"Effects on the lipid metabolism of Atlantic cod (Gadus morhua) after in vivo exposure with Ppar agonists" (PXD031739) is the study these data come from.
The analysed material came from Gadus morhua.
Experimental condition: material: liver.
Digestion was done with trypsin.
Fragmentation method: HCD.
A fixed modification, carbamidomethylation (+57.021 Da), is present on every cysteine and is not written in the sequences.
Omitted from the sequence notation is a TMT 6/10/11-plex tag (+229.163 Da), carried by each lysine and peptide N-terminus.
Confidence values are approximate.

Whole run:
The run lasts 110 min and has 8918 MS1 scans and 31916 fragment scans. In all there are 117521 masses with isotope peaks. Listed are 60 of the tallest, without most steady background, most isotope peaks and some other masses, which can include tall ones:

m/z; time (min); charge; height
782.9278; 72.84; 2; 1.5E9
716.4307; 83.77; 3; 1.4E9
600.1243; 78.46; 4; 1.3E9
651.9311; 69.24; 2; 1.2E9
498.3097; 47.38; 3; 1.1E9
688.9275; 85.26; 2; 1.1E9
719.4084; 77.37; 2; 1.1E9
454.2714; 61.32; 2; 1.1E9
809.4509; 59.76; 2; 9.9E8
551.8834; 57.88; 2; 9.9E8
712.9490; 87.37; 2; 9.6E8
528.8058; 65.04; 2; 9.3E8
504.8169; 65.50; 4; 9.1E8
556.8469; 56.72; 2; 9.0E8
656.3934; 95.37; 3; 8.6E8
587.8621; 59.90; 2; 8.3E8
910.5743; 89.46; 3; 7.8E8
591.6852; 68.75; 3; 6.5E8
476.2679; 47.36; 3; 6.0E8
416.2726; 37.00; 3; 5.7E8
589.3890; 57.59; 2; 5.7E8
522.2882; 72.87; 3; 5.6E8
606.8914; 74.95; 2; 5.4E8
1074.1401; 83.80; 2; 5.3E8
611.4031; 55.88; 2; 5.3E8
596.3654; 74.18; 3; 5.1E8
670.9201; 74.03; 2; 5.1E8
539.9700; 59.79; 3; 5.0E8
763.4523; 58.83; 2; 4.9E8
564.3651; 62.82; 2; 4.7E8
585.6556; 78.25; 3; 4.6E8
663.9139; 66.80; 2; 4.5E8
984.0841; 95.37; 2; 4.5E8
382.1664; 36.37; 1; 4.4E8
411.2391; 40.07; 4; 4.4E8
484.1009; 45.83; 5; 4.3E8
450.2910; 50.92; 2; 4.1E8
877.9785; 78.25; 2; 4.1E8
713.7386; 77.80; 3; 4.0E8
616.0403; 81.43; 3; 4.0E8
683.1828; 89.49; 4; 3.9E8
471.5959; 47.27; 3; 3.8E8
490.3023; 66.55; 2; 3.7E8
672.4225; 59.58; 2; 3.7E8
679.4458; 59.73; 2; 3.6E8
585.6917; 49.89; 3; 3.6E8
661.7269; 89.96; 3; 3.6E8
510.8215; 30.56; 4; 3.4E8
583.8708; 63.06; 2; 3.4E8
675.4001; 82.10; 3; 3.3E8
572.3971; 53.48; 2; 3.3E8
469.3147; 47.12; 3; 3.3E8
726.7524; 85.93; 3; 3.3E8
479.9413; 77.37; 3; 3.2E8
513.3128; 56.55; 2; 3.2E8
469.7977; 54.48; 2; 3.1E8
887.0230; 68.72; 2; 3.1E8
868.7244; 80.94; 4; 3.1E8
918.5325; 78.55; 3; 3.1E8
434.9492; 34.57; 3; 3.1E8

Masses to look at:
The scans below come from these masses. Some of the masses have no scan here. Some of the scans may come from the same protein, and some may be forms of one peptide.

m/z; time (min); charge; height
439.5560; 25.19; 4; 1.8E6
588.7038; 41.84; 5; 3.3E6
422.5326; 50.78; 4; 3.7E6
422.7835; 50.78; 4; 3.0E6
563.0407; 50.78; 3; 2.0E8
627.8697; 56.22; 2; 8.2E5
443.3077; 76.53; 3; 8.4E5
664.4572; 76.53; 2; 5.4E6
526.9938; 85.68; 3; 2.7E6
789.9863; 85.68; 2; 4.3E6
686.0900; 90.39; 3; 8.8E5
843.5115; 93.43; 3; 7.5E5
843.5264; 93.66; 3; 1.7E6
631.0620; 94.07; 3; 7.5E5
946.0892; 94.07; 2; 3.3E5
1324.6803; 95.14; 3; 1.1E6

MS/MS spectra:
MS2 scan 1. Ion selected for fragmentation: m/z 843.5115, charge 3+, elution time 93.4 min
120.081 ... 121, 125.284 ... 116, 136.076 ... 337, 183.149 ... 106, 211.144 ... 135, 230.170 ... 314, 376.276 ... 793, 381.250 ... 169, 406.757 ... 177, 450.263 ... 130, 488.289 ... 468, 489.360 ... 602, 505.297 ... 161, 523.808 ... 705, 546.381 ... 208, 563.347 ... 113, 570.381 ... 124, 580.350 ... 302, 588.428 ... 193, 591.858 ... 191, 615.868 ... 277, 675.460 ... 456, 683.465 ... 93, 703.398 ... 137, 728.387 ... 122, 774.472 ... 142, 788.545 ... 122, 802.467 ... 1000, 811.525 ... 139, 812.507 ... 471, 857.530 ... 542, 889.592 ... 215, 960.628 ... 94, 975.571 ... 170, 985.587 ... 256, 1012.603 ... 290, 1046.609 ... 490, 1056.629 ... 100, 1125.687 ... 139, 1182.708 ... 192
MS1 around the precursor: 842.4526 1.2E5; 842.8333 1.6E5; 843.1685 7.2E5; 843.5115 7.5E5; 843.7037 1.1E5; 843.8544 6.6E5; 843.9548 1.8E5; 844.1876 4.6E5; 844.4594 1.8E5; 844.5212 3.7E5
Likeliest peptide: QFPTVPLLGLTATATLSVLK (highly likely, 90%)
Source protein: ATP-dependent DNA helicase (RECQL, A0A8C5BVS8)
Peak labels: Imm-F 120.081 | int. PL-CO 183.149 | int. PL 211.144 | cleaved tag 230.170 | y1 376.276 | int. PLLG 381.250 | y2 489.360 | b2 505.297 | y3 588.428 | y4 675.460 | b4 703.398 | a5 774.472 | y5 788.545 | b5 802.467 | y6 889.592 | y7 960.628 | b7 1012.603 | b8 1125.687 | b9 1182.708

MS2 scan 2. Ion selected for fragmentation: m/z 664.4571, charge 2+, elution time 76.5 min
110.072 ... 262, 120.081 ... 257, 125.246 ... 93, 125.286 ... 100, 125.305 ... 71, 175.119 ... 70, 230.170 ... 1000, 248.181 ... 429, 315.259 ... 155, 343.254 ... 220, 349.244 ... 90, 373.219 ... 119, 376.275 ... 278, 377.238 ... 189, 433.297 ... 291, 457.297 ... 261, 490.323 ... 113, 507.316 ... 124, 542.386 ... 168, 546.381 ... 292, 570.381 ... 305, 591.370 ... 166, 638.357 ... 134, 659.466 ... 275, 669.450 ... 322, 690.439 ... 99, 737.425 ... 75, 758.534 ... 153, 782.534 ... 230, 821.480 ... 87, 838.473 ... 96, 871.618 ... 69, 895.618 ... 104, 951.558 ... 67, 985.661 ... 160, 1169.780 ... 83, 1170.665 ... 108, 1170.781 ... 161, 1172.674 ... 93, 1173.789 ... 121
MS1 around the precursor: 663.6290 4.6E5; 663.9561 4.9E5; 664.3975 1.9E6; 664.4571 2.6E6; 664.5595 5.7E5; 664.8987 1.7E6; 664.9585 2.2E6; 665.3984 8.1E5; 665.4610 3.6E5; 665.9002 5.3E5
Likeliest peptide: INLVILGK (almost certain, 99%)
Source protein: Rho GTPase-activating protein 35 (A0A8C4Z6U1)
Peak labels: cleaved tag 230.170 | a1 315.259 | b1 343.254 | y1 376.275 | y2 433.297 | b2 457.297 | a3 542.386 | y3 546.381 | b3 570.381 | y4 659.466 | b4 669.450 | y5 758.534 | b5 782.534 | y6 871.618 | b6 895.618 | y7 985.661

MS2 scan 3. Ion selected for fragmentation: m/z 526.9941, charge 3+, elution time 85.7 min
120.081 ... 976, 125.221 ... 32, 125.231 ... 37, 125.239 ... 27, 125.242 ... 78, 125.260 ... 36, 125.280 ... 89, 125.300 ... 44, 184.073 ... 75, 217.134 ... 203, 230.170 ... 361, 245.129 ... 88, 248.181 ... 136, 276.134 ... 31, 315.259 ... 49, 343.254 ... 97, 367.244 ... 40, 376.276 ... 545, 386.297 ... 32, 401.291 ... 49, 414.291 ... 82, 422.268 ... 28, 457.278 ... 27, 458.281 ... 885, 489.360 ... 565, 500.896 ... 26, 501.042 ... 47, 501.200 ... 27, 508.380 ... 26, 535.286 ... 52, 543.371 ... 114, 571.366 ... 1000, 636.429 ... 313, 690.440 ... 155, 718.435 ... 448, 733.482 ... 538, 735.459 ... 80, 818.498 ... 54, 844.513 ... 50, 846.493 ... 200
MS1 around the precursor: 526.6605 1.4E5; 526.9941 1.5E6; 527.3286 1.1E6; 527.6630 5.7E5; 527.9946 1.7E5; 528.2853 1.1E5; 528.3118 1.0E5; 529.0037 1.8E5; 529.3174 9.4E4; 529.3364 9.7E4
Likeliest peptide: IDLFQPFLK (almost certain, 99%)
Source protein: Rho GTPase-activating protein 35 (A0A8C4Z6U1)
Peak labels: Imm-F 120.081 | int. PF-CO 217.134 | cleaved tag 230.170 | int. PF 245.129 | int. FQ 276.134 | a1 315.259 | b1 343.254 | y4++ 367.244 | y1 376.276 | b2 458.281 | y2 489.360 | a3 543.371 | b3 571.366 | y3 636.429 | a4 690.440 | b4 718.435 | y4 733.482 | a5 818.498 | y5-NH3 844.513 | b5 846.493

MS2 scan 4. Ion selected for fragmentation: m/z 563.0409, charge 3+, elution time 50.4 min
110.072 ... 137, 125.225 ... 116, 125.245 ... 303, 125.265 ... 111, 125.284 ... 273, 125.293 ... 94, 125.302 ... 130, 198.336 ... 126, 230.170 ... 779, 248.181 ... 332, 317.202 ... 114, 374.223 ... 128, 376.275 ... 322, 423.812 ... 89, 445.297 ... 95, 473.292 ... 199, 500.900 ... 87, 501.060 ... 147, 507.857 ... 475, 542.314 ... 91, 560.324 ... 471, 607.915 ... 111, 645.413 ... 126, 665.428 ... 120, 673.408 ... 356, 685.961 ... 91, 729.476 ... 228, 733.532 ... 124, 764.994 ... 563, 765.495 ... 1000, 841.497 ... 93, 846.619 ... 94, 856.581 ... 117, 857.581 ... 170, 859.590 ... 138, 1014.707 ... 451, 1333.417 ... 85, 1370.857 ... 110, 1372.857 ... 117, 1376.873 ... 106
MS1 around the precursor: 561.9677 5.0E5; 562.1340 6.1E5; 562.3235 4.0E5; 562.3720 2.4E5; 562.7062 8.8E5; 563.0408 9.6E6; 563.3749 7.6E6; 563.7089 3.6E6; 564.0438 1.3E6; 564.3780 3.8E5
Likeliest peptide: SGVSLPALKK (almost certain, 99%)
Source protein: Histone H1 (A0A8C5AT90)
Peak labels: cleaved tag 230.170 | b1 317.202 | b2 374.223 | y1 376.275 | y3++ 423.812 | a3 445.297 | b3 473.292 | y5++ 507.857 | b4-H2O 542.314 | b4 560.324 | y7++ 607.915 | a5 645.413 | b5 673.408 | y9++ 685.961 | y2 733.532 | b7 841.497 | y3 846.619 | y5 1014.707

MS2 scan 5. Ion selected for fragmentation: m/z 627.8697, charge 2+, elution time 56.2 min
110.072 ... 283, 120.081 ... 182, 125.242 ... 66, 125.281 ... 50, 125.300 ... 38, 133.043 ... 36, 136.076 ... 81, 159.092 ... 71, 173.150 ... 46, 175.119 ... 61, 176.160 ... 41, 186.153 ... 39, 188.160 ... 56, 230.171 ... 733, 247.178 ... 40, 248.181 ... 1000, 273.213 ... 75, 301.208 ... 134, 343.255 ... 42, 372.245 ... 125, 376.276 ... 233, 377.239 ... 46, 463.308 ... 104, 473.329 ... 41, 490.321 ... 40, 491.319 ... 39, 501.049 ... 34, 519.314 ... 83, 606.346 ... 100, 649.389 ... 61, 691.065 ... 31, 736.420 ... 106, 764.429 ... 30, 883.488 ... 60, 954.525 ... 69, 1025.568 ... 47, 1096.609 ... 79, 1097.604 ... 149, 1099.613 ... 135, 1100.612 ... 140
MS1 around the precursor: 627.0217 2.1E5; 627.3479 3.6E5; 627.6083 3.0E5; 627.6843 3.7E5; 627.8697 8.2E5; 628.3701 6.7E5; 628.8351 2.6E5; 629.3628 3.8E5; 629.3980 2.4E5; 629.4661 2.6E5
Likeliest peptide: AAFSWSK (highly likely, 90%)
Source protein: ATP-dependent DNA helicase (RECQL, A0A8C5BVS8)
Peak labels: Imm-F 120.081 | Imm-W 159.092 | cleaved tag 230.171 | a1 273.213 | b1 301.208 | b2 372.245 | y1 376.276 | y2 463.308 | a3 491.319 | b3 519.314 | b4 606.346 | y3 649.389 | y4 736.420 | y5 883.488 | y6 954.525

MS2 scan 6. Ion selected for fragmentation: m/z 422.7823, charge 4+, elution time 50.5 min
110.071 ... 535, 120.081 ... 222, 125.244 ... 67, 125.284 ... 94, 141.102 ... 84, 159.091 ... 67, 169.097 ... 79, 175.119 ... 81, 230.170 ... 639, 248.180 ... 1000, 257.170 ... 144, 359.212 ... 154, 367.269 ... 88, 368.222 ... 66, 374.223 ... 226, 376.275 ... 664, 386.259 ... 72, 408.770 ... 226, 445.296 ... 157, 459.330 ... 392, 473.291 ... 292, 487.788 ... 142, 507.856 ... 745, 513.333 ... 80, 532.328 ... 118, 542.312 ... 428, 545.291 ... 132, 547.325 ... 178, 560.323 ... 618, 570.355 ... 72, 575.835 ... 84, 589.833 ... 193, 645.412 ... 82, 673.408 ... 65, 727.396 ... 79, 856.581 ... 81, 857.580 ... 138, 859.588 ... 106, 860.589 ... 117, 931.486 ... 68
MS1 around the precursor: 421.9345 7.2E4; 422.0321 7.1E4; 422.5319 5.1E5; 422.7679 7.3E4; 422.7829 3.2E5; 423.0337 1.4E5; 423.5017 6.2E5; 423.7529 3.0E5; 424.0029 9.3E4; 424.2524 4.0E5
Likeliest peptide: SGVSLPALKK picked at isotope +1 (almost certain, 99%)
Source protein: Histone H1 (A0A8C5AT90)
Peak labels: int. PA-CO 141.102 | int. PA 169.097 | cleaved tag 230.170 | y2++ 367.269 | b2 374.223 | y1 376.275 | a3 445.296 | y4++ 459.330 | b3 473.291 | y5++ 507.856 | a4 532.328 | b4-H2O 542.312 | b4 560.323 | a5 645.412 | b5 673.408

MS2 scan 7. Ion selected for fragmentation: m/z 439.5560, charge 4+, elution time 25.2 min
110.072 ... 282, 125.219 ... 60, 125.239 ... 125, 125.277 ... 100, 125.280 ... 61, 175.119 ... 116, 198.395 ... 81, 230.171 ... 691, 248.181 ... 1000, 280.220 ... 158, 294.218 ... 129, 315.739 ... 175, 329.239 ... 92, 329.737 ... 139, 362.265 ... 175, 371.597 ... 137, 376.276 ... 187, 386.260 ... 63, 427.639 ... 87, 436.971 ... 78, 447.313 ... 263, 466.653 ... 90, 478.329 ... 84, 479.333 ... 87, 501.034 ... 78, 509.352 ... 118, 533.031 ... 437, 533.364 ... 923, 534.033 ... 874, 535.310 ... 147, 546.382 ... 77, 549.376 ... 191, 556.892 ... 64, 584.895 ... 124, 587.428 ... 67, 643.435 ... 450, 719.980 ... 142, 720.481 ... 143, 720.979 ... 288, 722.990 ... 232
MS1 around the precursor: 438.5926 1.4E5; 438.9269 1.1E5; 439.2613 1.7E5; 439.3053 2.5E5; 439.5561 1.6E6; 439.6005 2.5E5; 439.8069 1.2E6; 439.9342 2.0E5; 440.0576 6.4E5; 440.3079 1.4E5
Likeliest peptide: KAPKPVAK (almost certain, 99%)
Source protein: Histone H1 (A0A8C5AT90)
Peak labels: cleaved tag 230.171 | b1++ 294.218 | b2++ 329.737 | b4+++ 371.597 | y1 376.276 | b6+++ 436.971 | y2 447.313 | y3 546.382 | y6++ 549.376 | b4++ 556.892 | y7++ 584.895 | b1 587.428 | y4 643.435

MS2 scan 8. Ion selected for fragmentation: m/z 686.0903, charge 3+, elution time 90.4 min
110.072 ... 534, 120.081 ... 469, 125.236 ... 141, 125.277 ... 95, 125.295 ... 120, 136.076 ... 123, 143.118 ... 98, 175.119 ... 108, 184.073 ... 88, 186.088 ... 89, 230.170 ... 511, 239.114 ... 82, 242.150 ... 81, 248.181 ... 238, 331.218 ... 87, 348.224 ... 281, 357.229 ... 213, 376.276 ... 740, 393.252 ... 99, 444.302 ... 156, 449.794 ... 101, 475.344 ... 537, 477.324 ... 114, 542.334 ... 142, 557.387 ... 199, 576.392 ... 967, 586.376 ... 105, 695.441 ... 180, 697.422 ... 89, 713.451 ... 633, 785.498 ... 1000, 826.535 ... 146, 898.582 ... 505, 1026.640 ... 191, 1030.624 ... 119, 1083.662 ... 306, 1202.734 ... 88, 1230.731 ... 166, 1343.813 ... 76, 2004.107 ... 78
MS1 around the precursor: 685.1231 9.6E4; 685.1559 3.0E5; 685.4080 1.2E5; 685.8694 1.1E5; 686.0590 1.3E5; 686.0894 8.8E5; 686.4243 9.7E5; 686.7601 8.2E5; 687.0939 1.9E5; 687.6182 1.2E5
Likeliest peptide: TILEVLQGFIHTVK (almost certain, 99%)
Source protein: MMS19 nucleotide excision repair protein (mms19, A0A8C4Z3G4)
Peak labels: Imm-H 110.072 | Imm-F 120.081 | int. QG 186.088 | cleaved tag 230.170 | int. HT 239.114 | int. LQ 242.150 | b1 331.218 | y4-H2O++ 348.224 | y4++ 357.229 | y1 376.276 | b2 444.302 | y2 475.344 | b3 557.387 | y3 576.392 | y4-H2O 695.441 | y4 713.451 | b5 785.498 | y5 826.535 | b6 898.582 | b7 1026.640 | y7 1030.624 | b8 1083.662 | a9 1202.734 | b9 1230.731 | b10 1343.813

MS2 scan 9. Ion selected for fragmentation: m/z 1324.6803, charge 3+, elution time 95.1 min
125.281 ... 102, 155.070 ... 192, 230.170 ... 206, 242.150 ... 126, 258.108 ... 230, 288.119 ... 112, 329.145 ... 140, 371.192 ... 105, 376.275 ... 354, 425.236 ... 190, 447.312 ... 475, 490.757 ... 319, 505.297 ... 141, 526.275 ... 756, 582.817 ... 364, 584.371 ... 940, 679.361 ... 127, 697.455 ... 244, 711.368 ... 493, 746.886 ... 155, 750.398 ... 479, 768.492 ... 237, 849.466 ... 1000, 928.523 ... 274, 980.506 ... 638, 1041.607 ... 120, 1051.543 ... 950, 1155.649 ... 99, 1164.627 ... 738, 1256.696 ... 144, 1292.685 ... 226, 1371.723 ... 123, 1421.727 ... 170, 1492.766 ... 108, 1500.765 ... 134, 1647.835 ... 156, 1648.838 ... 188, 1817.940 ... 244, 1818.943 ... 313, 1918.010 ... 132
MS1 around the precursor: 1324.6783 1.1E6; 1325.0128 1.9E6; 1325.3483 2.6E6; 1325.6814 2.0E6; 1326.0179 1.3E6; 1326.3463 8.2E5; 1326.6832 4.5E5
Likeliest peptide: FQSSAVMALQEASEAYLVGLFEDTNLCAIHAK (almost certain, 99%)
Source protein: Histone H1 (A0A8C5AT90)
Peak labels: cleaved tag 230.170 | int. LQ 242.150 | int. QE 258.108 | int. EAS 288.119 | int. QEA 329.145 | int. LQE 371.192 | y1 376.275 | y2 447.312 | b2 505.297 | y3 584.371 | b4 679.361 | y4 697.455 | b5 750.398 | y5 768.492 | b6 849.466 | y6 928.523 | b7 980.506 | y7 1041.607 | b8 1051.543 | y8 1155.649 | b9 1164.627 | y9 1256.696 | b10 1292.685 | y10 1371.723 | b11 1421.727 | b12 1492.766 | y11 1500.765 | y12 1647.835 | y12 M+1 1648.838 | y14 1817.940 | y14 M+1 1818.943

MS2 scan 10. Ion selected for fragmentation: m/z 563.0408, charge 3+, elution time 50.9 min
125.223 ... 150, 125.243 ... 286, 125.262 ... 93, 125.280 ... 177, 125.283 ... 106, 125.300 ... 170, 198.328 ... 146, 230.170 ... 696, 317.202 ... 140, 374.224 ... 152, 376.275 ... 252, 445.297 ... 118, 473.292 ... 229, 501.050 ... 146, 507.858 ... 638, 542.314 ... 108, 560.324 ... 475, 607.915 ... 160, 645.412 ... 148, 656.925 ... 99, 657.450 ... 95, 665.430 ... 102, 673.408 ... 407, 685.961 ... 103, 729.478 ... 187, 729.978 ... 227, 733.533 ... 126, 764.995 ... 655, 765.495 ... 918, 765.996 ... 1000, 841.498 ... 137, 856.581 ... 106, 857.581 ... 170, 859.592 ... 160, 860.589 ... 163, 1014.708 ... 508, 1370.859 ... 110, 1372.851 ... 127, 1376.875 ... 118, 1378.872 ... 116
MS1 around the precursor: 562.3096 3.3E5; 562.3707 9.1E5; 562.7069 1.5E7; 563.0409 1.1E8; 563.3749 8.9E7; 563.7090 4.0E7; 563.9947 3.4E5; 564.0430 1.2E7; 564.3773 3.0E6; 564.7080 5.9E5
Same precursor as scan 4. Recurring here: that scan's b5, b7, y1, y2, y5, y5++, y7++ and y9++.
Likeliest peptide: SGVSLPALKK (almost certain, 99%)
Source protein: Histone H1 (A0A8C5AT90)
Peak labels: cleaved tag 230.170 | b1 317.202 | b2 374.224 | y1 376.275 | a3 445.297 | b3 473.292 | y5++ 507.858 | b4-H2O 542.314 | b4 560.324 | y7++ 607.915 | a5 645.412 | y8++ 657.450 | b5 673.408 | y9++ 685.961 | y2 733.533 | b7 841.498 | y5 1014.708

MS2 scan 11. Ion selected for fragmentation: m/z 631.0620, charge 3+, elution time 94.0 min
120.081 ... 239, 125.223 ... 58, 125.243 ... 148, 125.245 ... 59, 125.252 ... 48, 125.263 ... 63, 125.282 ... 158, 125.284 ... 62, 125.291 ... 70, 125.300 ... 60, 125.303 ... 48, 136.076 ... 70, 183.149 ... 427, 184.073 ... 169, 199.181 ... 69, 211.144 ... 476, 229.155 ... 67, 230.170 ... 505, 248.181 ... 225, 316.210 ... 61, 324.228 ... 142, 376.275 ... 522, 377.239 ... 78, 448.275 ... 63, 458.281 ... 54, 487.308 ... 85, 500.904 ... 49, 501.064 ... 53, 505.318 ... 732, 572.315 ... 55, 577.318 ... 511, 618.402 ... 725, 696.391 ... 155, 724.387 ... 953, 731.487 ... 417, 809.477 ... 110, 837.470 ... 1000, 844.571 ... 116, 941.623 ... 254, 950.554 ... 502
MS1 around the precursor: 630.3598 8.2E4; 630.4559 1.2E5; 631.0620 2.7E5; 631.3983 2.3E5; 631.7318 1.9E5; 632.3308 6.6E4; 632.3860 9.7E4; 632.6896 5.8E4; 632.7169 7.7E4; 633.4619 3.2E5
Likeliest peptide: FAEFLLPLIIEK (almost certain, 99%)
Source protein: MMS19 nucleotide excision repair protein (mms19, A0A8C4Z3G4)
Peak labels: Imm-F 120.081 | int. LP-CO 183.149 | int. LP 211.144 | cleaved tag 230.170 | int. LLP 324.228 | y1 376.275 | b1 377.239 | b2 448.275 | y2-H2O 487.308 | y2 505.318 | b3 577.318 | y3 618.402 | a4 696.391 | b4 724.387 | y4 731.487 | a5 809.477 | b5 837.470 | y5 844.571 | y6 941.623 | b6 950.554

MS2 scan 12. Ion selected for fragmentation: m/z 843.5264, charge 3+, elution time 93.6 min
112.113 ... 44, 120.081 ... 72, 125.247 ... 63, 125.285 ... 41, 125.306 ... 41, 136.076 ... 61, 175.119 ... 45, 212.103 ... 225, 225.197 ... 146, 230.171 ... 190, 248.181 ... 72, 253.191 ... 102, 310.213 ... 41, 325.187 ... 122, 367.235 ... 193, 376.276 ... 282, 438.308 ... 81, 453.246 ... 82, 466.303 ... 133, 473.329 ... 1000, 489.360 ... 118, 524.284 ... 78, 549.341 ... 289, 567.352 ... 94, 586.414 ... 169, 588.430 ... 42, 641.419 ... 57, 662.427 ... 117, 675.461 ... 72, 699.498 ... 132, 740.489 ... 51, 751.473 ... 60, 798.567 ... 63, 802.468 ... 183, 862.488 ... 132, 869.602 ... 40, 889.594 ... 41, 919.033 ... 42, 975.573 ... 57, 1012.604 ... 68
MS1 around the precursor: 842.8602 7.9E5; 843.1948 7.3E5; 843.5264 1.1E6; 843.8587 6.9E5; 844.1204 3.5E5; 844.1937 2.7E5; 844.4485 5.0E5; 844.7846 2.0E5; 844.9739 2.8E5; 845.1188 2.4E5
Same precursor as scan 1 and at about the same time. Shared peaks include scan 1's b5, b7, y1, y2, y3, y4 and y6.
Likeliest peptide: QFPTVPLLGLTATATLSVLK (highly likely, 90%)
Source protein: ATP-dependent DNA helicase (RECQL, A0A8C5BVS8)
Peak labels: Imm-F 120.081 | cleaved tag 230.171 | y1 376.276 | y2 489.360 | y3 588.430 | y4 675.461 | b5 802.468 | y6 889.594 | b7 1012.604

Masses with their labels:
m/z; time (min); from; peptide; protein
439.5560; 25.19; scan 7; KAPKPVAK; Histone H1 (A0A8C5AT90)
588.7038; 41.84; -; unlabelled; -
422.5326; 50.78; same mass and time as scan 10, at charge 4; SGVSLPALKK; Histone H1 (A0A8C5AT90)
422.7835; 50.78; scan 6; SGVSLPALKK picked at isotope +1; Histone H1 (A0A8C5AT90)
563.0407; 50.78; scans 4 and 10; SGVSLPALKK; Histone H1 (A0A8C5AT90)
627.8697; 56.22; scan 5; AAFSWSK; RECQL
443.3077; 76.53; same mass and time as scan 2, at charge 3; INLVILGK; Rho GTPase-activating protein 35 (A0A8C4Z6U1)
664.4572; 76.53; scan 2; INLVILGK; Rho GTPase-activating protein 35 (A0A8C4Z6U1)
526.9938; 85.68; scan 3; IDLFQPFLK; Rho GTPase-activating protein 35 (A0A8C4Z6U1)
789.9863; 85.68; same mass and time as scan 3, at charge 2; IDLFQPFLK; Rho GTPase-activating protein 35 (A0A8C4Z6U1)
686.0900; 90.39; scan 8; TILEVLQGFIHTVK; mms19
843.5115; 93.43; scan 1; QFPTVPLLGLTATATLSVLK; RECQL
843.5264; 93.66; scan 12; QFPTVPLLGLTATATLSVLK; RECQL
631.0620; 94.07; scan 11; FAEFLLPLIIEK; mms19
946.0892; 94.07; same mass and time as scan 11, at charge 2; FAEFLLPLIIEK; mms19
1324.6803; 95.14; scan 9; FQSSAVMALQEASEAYLVGLFEDTNLCAIHAK; Histone H1 (A0A8C5AT90)

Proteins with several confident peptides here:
- Scans 1, 5 and 12: 2 peptides of ATP-dependent DNA helicase (RECQL, A0A8C5BVS8). These scans cover residues 85-91 and 258-277 of its 848 residues.
- Scans 2 and 3: 2 peptides of Rho GTPase-activating protein 35 (A0A8C4Z6U1). These scans cover residues 599-606 and 956-964 of its 1250 residues.
- Scans 4, 6, 7, 9 and 10: 3 peptides of Histone H1 (A0A8C5AT90). These scans cover residues 48-57, 180-187 and 315-346 of its 366 residues.
- Scans 8 and 11: 2 peptides of MMS19 nucleotide excision repair protein (mms19, A0A8C4Z3G4). These scans cover residues 247-258 and 404-417 of its 1030 residues.